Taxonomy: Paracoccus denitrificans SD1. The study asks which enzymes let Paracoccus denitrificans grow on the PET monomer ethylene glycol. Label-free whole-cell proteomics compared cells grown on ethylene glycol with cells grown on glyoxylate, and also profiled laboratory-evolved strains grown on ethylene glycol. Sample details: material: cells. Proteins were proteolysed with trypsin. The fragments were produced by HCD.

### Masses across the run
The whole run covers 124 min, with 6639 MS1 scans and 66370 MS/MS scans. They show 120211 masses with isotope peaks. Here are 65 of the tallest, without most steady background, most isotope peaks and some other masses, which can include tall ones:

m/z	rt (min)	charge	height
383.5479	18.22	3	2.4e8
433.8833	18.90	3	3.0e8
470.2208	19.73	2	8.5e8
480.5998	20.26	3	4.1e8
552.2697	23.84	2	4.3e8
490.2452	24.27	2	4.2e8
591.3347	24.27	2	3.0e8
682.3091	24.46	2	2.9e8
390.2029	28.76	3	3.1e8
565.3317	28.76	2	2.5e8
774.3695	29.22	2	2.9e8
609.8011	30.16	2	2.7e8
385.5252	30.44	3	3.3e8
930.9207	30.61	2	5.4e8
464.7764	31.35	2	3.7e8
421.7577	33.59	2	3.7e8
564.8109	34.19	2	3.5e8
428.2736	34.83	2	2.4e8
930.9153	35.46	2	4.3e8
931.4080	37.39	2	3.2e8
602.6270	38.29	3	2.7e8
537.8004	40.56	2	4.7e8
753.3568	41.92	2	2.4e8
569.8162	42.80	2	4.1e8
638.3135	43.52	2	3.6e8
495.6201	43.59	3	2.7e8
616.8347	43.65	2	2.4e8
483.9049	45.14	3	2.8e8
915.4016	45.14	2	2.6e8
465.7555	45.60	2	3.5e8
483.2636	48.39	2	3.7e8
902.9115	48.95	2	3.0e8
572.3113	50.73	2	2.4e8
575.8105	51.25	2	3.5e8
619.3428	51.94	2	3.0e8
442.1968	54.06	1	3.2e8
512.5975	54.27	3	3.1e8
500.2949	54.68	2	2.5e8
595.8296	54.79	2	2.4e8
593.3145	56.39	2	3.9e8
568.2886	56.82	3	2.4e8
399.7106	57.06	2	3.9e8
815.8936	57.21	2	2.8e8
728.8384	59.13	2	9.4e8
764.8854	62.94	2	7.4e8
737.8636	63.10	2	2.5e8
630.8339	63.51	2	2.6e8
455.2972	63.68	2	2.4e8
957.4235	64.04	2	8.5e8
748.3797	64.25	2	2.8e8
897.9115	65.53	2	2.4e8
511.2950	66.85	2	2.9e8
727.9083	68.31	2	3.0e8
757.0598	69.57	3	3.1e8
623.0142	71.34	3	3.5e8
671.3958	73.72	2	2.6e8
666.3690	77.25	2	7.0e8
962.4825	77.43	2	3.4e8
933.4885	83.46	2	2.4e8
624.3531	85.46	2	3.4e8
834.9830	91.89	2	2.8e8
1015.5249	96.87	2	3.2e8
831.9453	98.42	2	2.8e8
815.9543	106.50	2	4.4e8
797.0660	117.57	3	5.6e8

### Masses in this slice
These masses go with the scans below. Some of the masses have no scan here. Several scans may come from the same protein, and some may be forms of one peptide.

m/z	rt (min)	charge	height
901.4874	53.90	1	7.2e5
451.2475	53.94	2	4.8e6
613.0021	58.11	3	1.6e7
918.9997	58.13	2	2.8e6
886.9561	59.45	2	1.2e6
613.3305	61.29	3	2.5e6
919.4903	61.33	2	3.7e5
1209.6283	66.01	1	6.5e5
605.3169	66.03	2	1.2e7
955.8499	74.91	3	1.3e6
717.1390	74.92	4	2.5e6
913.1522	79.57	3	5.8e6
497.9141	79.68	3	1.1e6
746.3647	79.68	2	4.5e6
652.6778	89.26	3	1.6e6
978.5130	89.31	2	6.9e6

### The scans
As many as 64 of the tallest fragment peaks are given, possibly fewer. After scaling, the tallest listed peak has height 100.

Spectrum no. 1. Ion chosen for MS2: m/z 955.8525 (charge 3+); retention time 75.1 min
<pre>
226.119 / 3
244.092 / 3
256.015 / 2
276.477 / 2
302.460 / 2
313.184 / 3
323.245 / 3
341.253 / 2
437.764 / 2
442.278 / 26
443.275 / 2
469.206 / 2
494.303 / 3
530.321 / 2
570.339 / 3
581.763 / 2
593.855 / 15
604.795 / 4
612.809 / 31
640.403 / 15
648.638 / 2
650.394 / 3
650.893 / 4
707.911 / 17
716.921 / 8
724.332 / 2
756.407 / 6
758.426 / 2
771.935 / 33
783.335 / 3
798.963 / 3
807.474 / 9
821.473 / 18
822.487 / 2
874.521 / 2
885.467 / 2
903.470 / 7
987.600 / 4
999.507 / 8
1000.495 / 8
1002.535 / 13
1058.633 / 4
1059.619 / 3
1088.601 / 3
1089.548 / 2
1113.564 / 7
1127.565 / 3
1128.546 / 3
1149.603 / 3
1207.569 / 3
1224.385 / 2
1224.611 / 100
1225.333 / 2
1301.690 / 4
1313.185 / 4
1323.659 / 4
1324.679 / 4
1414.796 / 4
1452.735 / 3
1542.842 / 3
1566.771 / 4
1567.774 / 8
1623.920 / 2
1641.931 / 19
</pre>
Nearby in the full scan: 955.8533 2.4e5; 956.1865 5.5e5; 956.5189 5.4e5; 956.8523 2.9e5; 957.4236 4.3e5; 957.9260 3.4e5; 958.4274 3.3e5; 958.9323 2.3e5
Sequence: KLVEAVPHLAQIDQVPQNEWQPLGR
Probability: 0.99
Ions assigned: int PQ (226.119), int DQ (244.092), int LAQ (313.184), b3-H2O+ (323.245), b3+ (341.253), b8++ (437.764), y4+ (442.278), int PQNE (469.206), b9++ (494.303), y5+ (570.339), b11++ (593.855), y10++ (612.809), b6+ (640.403), b12++ (650.394), b12++ isotope (650.893), b13++ (707.911), y6+ (756.407), b14++ (771.935), b15++ (821.473), b8+ (874.521), y7+ (885.467), b9+ (987.600), y8+ (999.507), b10+ (1058.633), y19++ (1113.564), y9+ (1127.565), y10-NH3+ (1207.569), y10+ (1224.611), y11+ (1323.659), b13+ (1414.796), b14+ (1542.842), y13+ (1566.771), b15-H2O+ (1623.920), b15+ (1641.931)

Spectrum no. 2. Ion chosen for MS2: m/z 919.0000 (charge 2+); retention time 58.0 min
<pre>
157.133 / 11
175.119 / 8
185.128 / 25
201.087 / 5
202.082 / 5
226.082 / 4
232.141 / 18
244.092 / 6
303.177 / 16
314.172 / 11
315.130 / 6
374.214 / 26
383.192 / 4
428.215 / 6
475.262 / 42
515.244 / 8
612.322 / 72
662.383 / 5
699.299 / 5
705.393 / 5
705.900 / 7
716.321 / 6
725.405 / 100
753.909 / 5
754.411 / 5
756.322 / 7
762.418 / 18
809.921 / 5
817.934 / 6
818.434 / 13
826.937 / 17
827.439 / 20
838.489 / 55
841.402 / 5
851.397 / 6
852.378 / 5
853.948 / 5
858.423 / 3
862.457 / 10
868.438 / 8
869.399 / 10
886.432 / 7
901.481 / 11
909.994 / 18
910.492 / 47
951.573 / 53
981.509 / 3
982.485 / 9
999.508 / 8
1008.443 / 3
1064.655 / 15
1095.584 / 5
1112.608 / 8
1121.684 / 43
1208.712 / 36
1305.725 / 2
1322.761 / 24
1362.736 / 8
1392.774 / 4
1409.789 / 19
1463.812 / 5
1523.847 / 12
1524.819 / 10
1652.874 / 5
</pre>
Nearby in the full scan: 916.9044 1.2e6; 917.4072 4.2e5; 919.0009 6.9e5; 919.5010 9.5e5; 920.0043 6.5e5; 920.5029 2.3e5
Sequence: LAENSNSGLLILHTAAGR
Probability: 0.99
Ions assigned: a2+ (157.133), y1+ (175.119), b2+ (185.128), int AE (201.087), int NS (202.082), int EN-H2O (226.082), y2+ (232.141), int EN (244.092), y3+ (303.177), b3+ (314.172), int AEN (315.130), y4+ (374.214), b4+ (428.215), y5+ (475.262), b5+ (515.244), y6+ (612.322), b7-NH3+ (699.299), y14++ (705.393), y14++ isotope (705.900), b7+ (716.321), y7+ (725.405), y15-NH3++ (753.909), y15-NH3++ isotope (754.411), b8-NH3+ (756.322), y15++ (762.418), y16-H2O++ (817.934), y16-NH3++ (818.434), y16++ (826.937), y16++ isotope (827.439), y8+ (838.489), y17-NH3++ (853.948), y17++ (862.457), b9-NH3+ (869.399), b9+ (886.432), parent-H2O++ (909.994), parent-NH3++ (910.492), y9+ (951.573), b10-H2O+ (981.509), b10-NH3+ (982.485), b10+ (999.508), y10+ (1064.655), b11+ (1112.608), y11+ (1121.684), y12+ (1208.712), y13-NH3+ (1305.725), y13+ (1322.761), b13+ (1362.736), y14-NH3+ (1392.774), y14+ (1409.789), y16+ (1652.874)

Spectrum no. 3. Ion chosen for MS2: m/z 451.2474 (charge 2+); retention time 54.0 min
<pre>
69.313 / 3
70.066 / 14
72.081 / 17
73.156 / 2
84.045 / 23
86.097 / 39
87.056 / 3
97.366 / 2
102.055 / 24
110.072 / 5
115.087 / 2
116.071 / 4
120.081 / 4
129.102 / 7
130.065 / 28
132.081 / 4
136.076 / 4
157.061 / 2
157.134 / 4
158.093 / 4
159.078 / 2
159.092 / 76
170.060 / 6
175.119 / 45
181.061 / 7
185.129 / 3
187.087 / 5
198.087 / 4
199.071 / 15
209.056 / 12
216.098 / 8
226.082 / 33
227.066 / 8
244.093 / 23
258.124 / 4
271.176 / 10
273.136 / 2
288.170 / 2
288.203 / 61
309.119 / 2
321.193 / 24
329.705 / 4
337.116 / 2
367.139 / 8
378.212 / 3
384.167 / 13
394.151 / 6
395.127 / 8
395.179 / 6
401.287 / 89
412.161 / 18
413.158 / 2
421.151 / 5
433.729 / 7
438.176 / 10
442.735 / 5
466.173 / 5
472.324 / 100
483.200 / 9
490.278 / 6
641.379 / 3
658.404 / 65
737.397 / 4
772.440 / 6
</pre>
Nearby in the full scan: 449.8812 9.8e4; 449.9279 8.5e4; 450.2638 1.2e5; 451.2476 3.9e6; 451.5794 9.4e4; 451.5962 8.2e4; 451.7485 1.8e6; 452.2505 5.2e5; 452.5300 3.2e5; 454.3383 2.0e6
Sequence: ENWAILR
Probability: 0.99
Ions assigned: imm(E-H2O) (84.045), imm(L/I) (86.097), imm(N) (87.056), a1+ (102.055), int AI-CO (157.134), y1-NH3+ (158.093), imm(W) (159.092), y1+ (175.119), int AI (185.129), a2+ (216.098), b2-H2O+ (226.082), b2-NH3+ (227.066), b2+ (244.093), int WA (258.124), y2-NH3+ (271.176), y2+ (288.203), y5-NH3++ (321.193), y5++ (329.705), y6-NH3++ (378.212), y3+ (401.287), b3-H2O+ (412.161), parent-NH3++ (442.735), y4+ (472.324), b4-H2O+ (483.200), y5-NH3+ (641.379), y5+ (658.404), y6+ (772.440)

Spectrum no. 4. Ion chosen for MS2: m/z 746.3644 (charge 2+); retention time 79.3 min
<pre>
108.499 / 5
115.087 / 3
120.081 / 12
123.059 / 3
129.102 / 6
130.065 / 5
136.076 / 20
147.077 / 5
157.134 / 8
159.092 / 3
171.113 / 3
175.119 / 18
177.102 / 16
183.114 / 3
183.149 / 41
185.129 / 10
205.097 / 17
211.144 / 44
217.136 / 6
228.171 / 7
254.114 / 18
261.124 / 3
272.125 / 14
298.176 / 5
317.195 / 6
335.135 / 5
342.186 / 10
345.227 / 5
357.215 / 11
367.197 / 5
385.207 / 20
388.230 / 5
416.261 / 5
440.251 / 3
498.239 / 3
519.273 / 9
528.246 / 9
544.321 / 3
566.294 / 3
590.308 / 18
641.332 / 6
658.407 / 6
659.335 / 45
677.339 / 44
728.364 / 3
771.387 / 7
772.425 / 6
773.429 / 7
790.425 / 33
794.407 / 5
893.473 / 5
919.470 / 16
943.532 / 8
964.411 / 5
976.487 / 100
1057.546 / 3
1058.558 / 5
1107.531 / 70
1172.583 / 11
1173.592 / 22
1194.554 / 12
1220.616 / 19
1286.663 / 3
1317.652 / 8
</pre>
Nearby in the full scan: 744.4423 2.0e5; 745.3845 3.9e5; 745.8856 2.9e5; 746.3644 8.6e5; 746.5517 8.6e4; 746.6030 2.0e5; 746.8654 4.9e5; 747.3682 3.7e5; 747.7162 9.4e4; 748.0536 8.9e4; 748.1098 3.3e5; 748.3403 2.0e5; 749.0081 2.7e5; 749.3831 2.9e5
Sequence: SSPLMGELSAMAAAR
Probability: 0.99
Ions assigned: a2+ (147.077), y1+ (175.119), int PL-CO (183.149), int PL (211.144), b3-H2O+ (254.114), b3+ (272.125), int SPL (298.176), y3+ (317.195), int PLM (342.186), a4+ (357.215), b4-H2O+ (367.197), b4+ (385.207), y4+ (388.230), b5-H2O+ (498.239), y5+ (519.273), int PLMGE (528.246), y6+ (590.308), int PLMGEL (641.332), y13++ (659.335), y7+ (677.339), y8+ (790.425), y9+ (919.470), y10+ (976.487), y11+ (1107.531), y12+ (1220.616), y13+ (1317.652)

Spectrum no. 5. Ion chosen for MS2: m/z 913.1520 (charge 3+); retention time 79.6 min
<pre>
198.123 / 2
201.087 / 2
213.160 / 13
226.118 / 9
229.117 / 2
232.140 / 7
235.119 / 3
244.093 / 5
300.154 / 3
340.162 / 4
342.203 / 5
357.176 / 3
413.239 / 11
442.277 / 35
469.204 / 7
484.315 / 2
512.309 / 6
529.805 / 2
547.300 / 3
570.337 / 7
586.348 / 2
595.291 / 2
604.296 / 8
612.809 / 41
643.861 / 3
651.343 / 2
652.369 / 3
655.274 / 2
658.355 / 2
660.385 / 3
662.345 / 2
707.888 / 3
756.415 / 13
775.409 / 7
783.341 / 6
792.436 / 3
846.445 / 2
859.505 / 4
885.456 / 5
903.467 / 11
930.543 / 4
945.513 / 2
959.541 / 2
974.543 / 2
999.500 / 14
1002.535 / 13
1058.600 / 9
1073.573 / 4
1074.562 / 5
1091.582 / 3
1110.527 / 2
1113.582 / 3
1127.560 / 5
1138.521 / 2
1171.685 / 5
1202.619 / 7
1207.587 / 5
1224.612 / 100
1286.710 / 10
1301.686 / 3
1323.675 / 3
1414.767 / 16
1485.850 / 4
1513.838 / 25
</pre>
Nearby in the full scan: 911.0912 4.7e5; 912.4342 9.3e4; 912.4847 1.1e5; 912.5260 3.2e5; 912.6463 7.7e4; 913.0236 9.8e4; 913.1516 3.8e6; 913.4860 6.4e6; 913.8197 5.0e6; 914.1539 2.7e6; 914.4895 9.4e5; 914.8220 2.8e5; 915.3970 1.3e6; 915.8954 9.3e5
Compared with scan 1, the neutral mass is about 128.10 Da lighter. Recurring here: scan 1's y6+, y7+, y8+, y9+, y10+, y10++, y11+ and y19++. Moved by the same mass, divided by the ion's charge: that scan's b6+ to 512.309 (b5+ here), b9+ to 859.505 (b8+ here), b10+ to 930.543 (b9+ here), b11++ to 529.805 (b10++ here), b12++ to 586.348 (b11++ here).
Sequence: LVEAVPHLAQIDQVPQNEWQPLGR
Probability: 0.99
Ions assigned: int PQ-CO (198.123), int EA (201.087), b2+ (213.160), int PQ (226.118), int VE (229.117), y2+ (232.140), int PH (235.119), int DQ (244.093), int VEA (300.154), int PQN (340.162), b3+ (342.203), int QID (357.176), b4+ (413.239), y4+ (442.277), int PQNE (469.204), a5+ (484.315), b5+ (512.309), b10++ (529.805), int PHLAQ (547.300), y5+ (570.337), b11++ (586.348), y10-NH3++ (604.296), y10++ (612.809), b12++ (643.861), int PHLAQI (660.385), y11++ (662.345), b13++ (707.888), y6+ (756.415), int PQNEWQ (783.341), b8+ (859.505), y7+ (885.456), b9+ (930.543), y8+ (999.500), b10+ (1058.600), y9-NH3+ (1110.527), y19++ (1113.582), y9+ (1127.560), b11+ (1171.685), y10-NH3+ (1207.587), y10+ (1224.612), b12+ (1286.710), y11+ (1323.675), b13+ (1414.767), a14+ (1485.850), b14+ (1513.838)

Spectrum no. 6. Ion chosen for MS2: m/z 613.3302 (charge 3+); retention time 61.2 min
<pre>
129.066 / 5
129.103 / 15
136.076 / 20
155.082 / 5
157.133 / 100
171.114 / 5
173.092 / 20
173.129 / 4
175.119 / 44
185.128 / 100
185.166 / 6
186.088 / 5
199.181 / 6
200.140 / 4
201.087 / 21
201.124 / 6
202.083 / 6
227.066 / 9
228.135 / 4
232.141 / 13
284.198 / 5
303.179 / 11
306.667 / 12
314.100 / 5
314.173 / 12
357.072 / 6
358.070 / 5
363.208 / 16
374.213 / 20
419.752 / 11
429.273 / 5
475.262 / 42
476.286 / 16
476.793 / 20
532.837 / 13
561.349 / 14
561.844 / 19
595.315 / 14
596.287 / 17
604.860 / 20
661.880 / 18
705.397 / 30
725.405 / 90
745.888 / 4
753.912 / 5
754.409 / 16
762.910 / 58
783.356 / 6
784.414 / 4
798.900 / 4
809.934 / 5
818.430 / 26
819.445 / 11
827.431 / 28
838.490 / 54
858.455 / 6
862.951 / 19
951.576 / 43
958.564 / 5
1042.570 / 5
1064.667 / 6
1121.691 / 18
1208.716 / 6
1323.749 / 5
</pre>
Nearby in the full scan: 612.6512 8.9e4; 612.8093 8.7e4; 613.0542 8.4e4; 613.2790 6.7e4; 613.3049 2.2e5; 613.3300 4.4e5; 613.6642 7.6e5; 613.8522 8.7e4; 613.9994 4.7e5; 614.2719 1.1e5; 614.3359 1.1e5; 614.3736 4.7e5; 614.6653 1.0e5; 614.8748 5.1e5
Against scan 2, the neutral mass is about 0.98 Da heavier. Recurring here: that scan's y5+, y7+, y8+, y9+, y10+, y11+, y12+ and y14++. Moved by the same mass, divided by the ion's charge: that scan's y15++ to 762.910, y16++ to 827.431, y17++ to 862.951.
Sequence: LAEN[Deamidated]SNSGLLILHTAAGR
Probability: 0.98
Ions assigned: int AG (129.066), int TA-H2O (155.082), a2+ (157.133), int GL (171.114), int TA (173.092), y1+ (175.119), b2+ (185.128), int AE (201.087), int SN (202.083), y2+ (232.141), int GLL (284.198), y3+ (303.179), y6++ (306.667), b3+ (314.173), y7++ (363.208), y4+ (374.213), y8++ (419.752), y5+ (475.262), y9++ (476.286), y10++ (532.837), y11++ (561.349), y12++ (604.860), y13++ (661.880), y14++ (705.397), y7+ (725.405), y15-H2O++ (753.912), y15-NH3++ (754.409), y15++ (762.910), y16-H2O++ (818.430), y16++ (827.431), y8+ (838.490), y17++ (862.951), y9+ (951.576), y10+ (1064.667), y11+ (1121.691), y12+ (1208.716)

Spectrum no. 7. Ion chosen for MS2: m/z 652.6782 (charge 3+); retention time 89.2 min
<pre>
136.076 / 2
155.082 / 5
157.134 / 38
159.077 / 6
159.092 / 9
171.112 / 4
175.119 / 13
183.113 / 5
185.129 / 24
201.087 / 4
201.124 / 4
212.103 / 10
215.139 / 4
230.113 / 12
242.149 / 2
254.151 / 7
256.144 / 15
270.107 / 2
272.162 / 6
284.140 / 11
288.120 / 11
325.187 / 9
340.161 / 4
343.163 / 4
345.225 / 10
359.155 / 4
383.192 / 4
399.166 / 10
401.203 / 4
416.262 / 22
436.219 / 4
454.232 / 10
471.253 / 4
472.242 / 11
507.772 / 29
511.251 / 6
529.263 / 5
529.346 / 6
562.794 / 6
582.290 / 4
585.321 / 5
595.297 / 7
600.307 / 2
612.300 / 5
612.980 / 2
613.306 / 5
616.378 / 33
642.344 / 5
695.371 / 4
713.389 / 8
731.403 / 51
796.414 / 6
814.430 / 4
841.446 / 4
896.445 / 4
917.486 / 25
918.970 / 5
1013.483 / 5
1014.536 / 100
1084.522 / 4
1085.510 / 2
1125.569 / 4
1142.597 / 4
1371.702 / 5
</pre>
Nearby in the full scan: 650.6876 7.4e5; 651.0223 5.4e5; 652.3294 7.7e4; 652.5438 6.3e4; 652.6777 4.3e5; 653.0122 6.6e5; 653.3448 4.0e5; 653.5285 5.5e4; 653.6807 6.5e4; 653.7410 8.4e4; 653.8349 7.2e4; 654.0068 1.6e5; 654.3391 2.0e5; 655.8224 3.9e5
Sequence: ALSAELGATQPWDSLAGLR
Probability: 0.99
Ions assigned: a2+ (157.134), int SA (159.077), imm(W) (159.092), int LG (171.112), y1+ (175.119), int LS-H2O (183.113), b2+ (185.129), int AE (201.087), int LS (201.124), int TQ-H2O (212.103), int TQ (230.113), int LGA (242.149), b3-H2O+ (254.151), int PW-CO (256.144), int SAE-H2O (270.107), b3+ (272.162), int PW (284.140), int SAE (288.120), b4-H2O+ (325.187), y3+ (345.225), int PWD (399.166), int LSAE (401.203), y4+ (416.262), b5-H2O+ (454.232), b5+ (472.242), y9++ (507.772), y5+ (529.346), y10-H2O++ (562.794), b6+ (585.321), y6+ (616.378), b7+ (642.344), b8-H2O+ (695.371), b8+ (713.389), y7+ (731.403), b9-H2O+ (796.414), b9+ (814.430), y8+ (917.486), y9+ (1014.536), y10-NH3+ (1125.569), y10+ (1142.597), y13+ (1371.702)

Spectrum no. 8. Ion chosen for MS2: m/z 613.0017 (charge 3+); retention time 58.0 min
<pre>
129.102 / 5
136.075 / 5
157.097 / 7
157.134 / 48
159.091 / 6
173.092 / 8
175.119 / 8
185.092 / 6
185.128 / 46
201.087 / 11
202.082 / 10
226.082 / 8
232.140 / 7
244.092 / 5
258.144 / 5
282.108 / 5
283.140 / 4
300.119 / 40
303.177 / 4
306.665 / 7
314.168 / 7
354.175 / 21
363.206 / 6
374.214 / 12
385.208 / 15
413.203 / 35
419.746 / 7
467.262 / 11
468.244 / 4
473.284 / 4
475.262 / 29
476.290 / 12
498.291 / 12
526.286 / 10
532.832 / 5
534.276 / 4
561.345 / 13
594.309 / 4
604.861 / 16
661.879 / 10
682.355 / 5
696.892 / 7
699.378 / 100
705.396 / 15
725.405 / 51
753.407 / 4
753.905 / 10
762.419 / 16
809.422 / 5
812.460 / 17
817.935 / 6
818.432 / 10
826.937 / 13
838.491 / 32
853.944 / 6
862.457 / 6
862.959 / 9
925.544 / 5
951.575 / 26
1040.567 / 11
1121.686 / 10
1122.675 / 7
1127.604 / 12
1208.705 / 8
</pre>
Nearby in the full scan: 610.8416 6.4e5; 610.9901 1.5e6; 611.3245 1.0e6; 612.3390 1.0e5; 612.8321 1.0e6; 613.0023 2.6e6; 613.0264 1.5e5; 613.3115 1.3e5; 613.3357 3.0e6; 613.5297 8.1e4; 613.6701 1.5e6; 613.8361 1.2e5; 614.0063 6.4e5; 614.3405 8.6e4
The same neutral mass as scan 2, at another charge and at about the same time. Shared peaks include that scan's y8+, y9+, y11+, y12+, y14++, y15++, y16++ and y17++.
Sequence: LAENSNSGLLILHTAAGR
Probability: 0.99
Ions assigned: a2+ (157.134), int TA (173.092), y1+ (175.119), b2+ (185.128), int AE (201.087), int NS (202.082), int EN-H2O (226.082), y2+ (232.140), int EN (244.092), int SGL (258.144), y3+ (303.177), y6++ (306.665), b3+ (314.168), y7++ (363.206), y4+ (374.214), y8++ (419.746), y5+ (475.262), y9++ (476.290), y10++ (532.832), y11++ (561.345), y6-H2O+ (594.309), y12++ (604.861), y13++ (661.879), y14++ (705.396), y7+ (725.405), y15-H2O++ (753.407), y15-NH3++ (753.905), y15++ (762.419), y16-H2O++ (817.935), y16-NH3++ (818.432), y16++ (826.937), y8+ (838.491), y17-NH3++ (853.944), y17++ (862.457), y17++ isotope (862.959), y9+ (951.575), y11+ (1121.686), y12+ (1208.705)

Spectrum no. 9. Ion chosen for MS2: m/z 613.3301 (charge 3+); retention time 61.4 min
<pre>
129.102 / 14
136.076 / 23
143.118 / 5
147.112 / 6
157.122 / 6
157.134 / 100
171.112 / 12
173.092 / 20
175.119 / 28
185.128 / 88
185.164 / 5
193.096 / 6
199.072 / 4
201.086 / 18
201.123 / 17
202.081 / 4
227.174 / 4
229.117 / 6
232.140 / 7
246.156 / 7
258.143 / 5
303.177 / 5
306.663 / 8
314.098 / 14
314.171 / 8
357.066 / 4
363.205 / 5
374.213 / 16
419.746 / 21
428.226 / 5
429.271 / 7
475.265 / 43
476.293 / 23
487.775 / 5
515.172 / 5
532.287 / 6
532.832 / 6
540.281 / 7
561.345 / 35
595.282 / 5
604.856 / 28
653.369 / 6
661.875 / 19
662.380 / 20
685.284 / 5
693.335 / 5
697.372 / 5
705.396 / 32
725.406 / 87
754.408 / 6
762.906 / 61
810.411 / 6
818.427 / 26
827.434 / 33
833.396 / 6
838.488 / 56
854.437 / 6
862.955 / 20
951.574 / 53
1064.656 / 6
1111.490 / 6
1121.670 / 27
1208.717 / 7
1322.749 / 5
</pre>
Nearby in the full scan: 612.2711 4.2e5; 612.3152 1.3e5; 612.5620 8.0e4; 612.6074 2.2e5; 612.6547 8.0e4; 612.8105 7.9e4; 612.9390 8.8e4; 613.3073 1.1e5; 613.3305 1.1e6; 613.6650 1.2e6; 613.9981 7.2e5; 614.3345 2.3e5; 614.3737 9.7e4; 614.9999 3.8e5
Same precursor as scan 6 and at about the same time. The peaks in common include that scan's y11++, y12+, y12++, y13++, y14++, y15++, y16++ and y17++.
Sequence: LAEN[Deamidated]SNSGLLILHTAAGR
Probability: 0.98
Ions assigned: int GL-CO (143.118), a2+ (157.134), int GL (171.112), int TA (173.092), y1+ (175.119), b2+ (185.128), int AE (201.086), int SN (202.081), int LL (227.174), y2+ (232.140), int SGL (258.143), y3+ (303.177), y6++ (306.663), b3+ (314.171), y7++ (363.205), y4+ (374.213), y8++ (419.746), y5+ (475.265), y9++ (476.293), y10++ (532.832), y11++ (561.345), y12++ (604.856), y13-NH3++ (653.369), y13++ (661.875), y13++ isotope (662.380), y14++ (705.396), y7+ (725.406), y15-NH3++ (754.408), y15++ (762.906), y16-H2O++ (818.427), y16++ (827.434), y8+ (838.488), y17-NH3++ (854.437), y17++ (862.955), y9+ (951.574), y10+ (1064.656), y11+ (1121.670), y12+ (1208.717), y13+ (1322.749)

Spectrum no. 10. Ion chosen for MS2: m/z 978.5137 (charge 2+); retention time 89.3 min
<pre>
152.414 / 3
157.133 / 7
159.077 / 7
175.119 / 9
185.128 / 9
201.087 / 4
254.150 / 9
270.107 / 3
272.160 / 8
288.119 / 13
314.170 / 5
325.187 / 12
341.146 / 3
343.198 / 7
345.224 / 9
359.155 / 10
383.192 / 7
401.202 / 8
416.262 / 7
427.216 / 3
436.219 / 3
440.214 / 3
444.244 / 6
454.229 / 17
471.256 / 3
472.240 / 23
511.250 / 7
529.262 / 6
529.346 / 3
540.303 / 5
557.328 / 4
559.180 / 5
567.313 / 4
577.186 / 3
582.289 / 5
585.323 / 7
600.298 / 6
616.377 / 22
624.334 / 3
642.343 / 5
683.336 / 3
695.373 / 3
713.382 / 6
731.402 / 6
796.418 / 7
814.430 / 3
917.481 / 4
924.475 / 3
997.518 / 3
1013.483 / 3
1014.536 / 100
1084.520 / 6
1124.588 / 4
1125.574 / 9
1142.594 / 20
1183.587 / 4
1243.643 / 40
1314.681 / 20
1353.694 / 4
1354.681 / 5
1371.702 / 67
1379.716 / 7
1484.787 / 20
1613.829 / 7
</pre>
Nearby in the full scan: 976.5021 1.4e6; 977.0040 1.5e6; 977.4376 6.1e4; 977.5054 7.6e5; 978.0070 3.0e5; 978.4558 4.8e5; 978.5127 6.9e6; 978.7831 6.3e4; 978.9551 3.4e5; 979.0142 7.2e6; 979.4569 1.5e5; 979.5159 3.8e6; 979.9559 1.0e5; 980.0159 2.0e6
Same neutral mass as scan 7, in a different charge state and at about the same time. The peaks in common include scan 7's y4+, y5+, y6+, y7+, y8+, y9+, y10+ and y13+.
Sequence: ALSAELGATQPWDSLAGLR
Probability: 0.99
Ions assigned: a2+ (157.133), int SA (159.077), y1+ (175.119), b2+ (185.128), int AE (201.087), b3-H2O+ (254.150), int SAE-H2O (270.107), b3+ (272.160), int SAE (288.119), int AEL (314.170), b4-H2O+ (325.187), b4+ (343.198), y3+ (345.224), int LSAE (401.202), y4+ (416.262), a5+ (444.244), b5-H2O+ (454.229), b5+ (472.240), y5+ (529.346), a6+ (557.328), b6-H2O+ (567.313), b6+ (585.323), y6+ (616.377), b7-H2O+ (624.334), b7+ (642.343), b8-H2O+ (695.373), b8+ (713.382), y7+ (731.402), b9-H2O+ (796.418), b9+ (814.430), y8+ (917.481), b10-H2O+ (924.475), y9-NH3+ (997.518), y9+ (1014.536), y10-H2O+ (1124.588), y10-NH3+ (1125.574), y10+ (1142.594), y11+ (1243.643), y12+ (1314.681), y13-H2O+ (1353.694), y13-NH3+ (1354.681), y13+ (1371.702), y14+ (1484.787), y15+ (1613.829)

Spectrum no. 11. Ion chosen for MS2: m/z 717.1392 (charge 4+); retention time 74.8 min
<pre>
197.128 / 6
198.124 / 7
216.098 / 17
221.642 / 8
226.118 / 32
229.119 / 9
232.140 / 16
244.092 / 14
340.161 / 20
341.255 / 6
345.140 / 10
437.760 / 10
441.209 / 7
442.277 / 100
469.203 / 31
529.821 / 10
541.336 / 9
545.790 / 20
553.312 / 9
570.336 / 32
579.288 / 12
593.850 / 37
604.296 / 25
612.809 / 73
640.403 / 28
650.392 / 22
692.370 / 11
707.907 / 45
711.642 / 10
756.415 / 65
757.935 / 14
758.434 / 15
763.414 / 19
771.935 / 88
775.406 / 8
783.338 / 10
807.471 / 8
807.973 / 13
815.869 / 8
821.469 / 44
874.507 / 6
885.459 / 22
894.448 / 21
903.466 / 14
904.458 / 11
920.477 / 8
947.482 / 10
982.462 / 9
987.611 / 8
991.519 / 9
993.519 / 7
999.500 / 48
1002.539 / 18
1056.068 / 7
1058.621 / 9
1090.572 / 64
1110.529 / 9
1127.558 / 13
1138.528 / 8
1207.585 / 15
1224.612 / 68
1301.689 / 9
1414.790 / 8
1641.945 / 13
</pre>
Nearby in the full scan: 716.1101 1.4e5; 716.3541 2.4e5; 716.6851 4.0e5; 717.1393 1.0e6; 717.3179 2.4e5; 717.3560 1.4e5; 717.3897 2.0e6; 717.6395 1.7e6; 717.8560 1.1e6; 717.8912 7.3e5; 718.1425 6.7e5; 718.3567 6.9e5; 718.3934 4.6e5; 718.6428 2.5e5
The same neutral mass as scan 1, at another charge and at about the same time. The peaks in common include that scan's y4+, y5+, y6+, y7+, y8+, y9+, y10+ and y10++.
Sequence: KLVEAVPHLAQIDQVPQNEWQPLGR
Probability: 0.99
Ions assigned: int VP (197.128), int PQ-CO (198.124), y4++ (221.642), int PQ (226.118), int VE (229.119), y2+ (232.140), int DQ (244.092), int PQN (340.161), b3+ (341.255), b8++ (437.760), y4+ (442.277), int PQNE (469.203), b10++ (529.821), b5+ (541.336), y5-NH3+ (553.312), y5+ (570.336), b11++ (593.850), y10-NH3++ (604.296), y10++ (612.809), b6+ (640.403), b12++ (650.392), b13++ (707.907), y6+ (756.415), b14++ (771.935), int PQNEWQ (783.338), b15++ (821.469), b8+ (874.507), y7+ (885.459), y15++ (904.458), y8+ (999.500), y9-NH3+ (1110.529), y9+ (1127.558), y10-NH3+ (1207.585), y10+ (1224.612), b15+ (1641.945)
Probable co-eluting peptide: SGAEPVMALAADRF [z=2] - b3+ (216.098), b4+ (345.140), y5+ (579.288), y6+ (692.370), y7+ (763.414), y8+ (894.448), y9+ (993.519), y10+ (1090.572)

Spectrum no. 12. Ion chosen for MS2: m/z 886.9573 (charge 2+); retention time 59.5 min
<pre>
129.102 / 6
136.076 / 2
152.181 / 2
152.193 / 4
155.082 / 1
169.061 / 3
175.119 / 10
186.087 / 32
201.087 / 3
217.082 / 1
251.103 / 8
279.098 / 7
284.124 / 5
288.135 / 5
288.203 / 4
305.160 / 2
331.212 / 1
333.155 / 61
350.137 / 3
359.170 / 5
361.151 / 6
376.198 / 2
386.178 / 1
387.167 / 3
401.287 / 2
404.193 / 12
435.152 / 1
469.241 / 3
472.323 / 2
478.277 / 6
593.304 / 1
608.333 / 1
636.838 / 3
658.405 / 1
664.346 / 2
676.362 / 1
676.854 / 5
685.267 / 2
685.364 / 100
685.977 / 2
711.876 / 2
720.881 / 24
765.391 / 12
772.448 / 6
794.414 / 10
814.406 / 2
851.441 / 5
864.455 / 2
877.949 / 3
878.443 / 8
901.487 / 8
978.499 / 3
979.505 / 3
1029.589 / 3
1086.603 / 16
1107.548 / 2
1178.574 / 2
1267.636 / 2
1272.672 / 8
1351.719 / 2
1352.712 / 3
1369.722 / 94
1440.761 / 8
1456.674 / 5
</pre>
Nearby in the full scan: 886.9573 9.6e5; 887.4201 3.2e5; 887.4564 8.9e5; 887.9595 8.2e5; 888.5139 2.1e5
Against scan 3, the neutral mass is about 871.42 Da heavier. The peaks in common include that scan's y1+, y2+, y3+, y4+, y5+ and y6+.
Sequence: ANFAPGEGKENWAILR
Probability: 0.99
Ions assigned: int PG (155.082), b2-NH3+ (169.061), y1+ (175.119), b2+ (186.087), int PGE (284.124), y2+ (288.203), a3+ (305.160), b3+ (333.155), a4+ (376.198), b4-H2O+ (386.178), b4-NH3+ (387.167), y3+ (401.287), b4+ (404.193), int PGEGK (469.241), y4+ (472.323), y10++ (608.333), y11++ (636.838), y5+ (658.405), y12-H2O++ (676.362), y12-NH3++ (676.854), y12++ (685.364), y13-H2O++ (711.876), y13++ (720.881), y6+ (772.448), y14++ (794.414), y15++ (851.441), parent-H2O++ (877.949), parent-NH3++ (878.443), y7+ (901.487), y8+ (1029.589), y9+ (1086.603), y11+ (1272.672), y12-H2O+ (1351.719), y12-H2O+ isotope (1352.712), y12+ (1369.722), y13+ (1440.761)

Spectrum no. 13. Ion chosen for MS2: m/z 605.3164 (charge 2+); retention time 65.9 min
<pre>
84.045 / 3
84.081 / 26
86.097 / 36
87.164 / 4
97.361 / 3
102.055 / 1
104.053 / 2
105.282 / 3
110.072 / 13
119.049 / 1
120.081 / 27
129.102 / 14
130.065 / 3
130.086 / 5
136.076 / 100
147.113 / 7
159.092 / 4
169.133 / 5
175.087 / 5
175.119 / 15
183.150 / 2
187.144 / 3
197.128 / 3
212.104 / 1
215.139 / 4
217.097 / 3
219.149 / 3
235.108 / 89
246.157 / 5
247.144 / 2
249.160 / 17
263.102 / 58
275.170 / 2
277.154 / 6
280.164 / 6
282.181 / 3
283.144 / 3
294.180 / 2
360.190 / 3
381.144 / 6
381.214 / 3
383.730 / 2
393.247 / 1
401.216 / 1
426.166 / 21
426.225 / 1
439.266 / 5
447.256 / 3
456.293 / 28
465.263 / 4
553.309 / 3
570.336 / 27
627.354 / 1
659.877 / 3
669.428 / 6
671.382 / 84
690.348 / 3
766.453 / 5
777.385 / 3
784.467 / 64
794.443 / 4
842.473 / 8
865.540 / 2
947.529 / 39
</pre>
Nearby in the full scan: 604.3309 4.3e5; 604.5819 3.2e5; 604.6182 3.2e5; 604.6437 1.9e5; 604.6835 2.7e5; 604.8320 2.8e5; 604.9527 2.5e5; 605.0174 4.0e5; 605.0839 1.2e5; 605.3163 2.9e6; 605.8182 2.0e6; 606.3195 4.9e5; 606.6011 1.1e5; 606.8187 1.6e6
Sequence: DFYLTNPIAR
Probability: 0.99
Ions assigned: imm(L/I) (86.097), imm(F) (120.081), imm(Y) (136.076), y1+ (175.119), int LT-CO (187.144), int LT-H2O (197.128), int NP (212.104), int LT (215.139), a2+ (235.108), y2+ (246.157), int YL-CO (249.160), b2+ (263.102), int YL (277.154), int PIA (282.181), y7-H2O++ (383.730), b3+ (426.166), y4-NH3+ (439.266), y4+ (456.293), y8-H2O++ (465.263), y5-NH3+ (553.309), y5+ (570.336), y6+ (671.382), y7-H2O+ (766.453), y7+ (784.467), y8+ (947.529)

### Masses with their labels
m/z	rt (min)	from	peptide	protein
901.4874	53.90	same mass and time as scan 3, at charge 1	ENWAILR	nqo3
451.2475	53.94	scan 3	ENWAILR	nqo3
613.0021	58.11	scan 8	LAENSNSGLLILHTAAGR	nqo3
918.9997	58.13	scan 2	LAENSNSGLLILHTAAGR	nqo3
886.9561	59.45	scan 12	ANFAPGEGKENWAILR	nqo3
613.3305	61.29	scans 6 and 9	LAEN[Deamidated]SNSGLLILHTAAGR	nqo3
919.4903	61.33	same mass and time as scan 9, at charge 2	LAEN[Deamidated]SNSGLLILHTAAGR	nqo3
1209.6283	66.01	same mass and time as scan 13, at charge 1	DFYLTNPIAR	nqo3
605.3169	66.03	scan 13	DFYLTNPIAR	nqo3
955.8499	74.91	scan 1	KLVEAVPHLAQIDQVPQNEWQPLGR	nqo3
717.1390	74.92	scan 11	KLVEAVPHLAQIDQVPQNEWQPLGR	nqo3
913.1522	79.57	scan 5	LVEAVPHLAQIDQVPQNEWQPLGR	nqo3
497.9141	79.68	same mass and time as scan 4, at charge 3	SSPLMGELSAMAAAR	nqo3
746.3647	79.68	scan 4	SSPLMGELSAMAAAR	nqo3
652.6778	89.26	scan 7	ALSAELGATQPWDSLAGLR	nqo3
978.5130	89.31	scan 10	ALSAELGATQPWDSLAGLR	nqo3

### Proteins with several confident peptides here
- Scans 1, 2, 3, 4, 5, 6, 7, 8, 9, 10, 11, 12 and 13: 8 peptides of NADH-quinone oxidoreductase chain 3 (nqo3, P29915). These scans cover residues 467-484, 566-600, 602-626 and 640-664 of its 673 residues.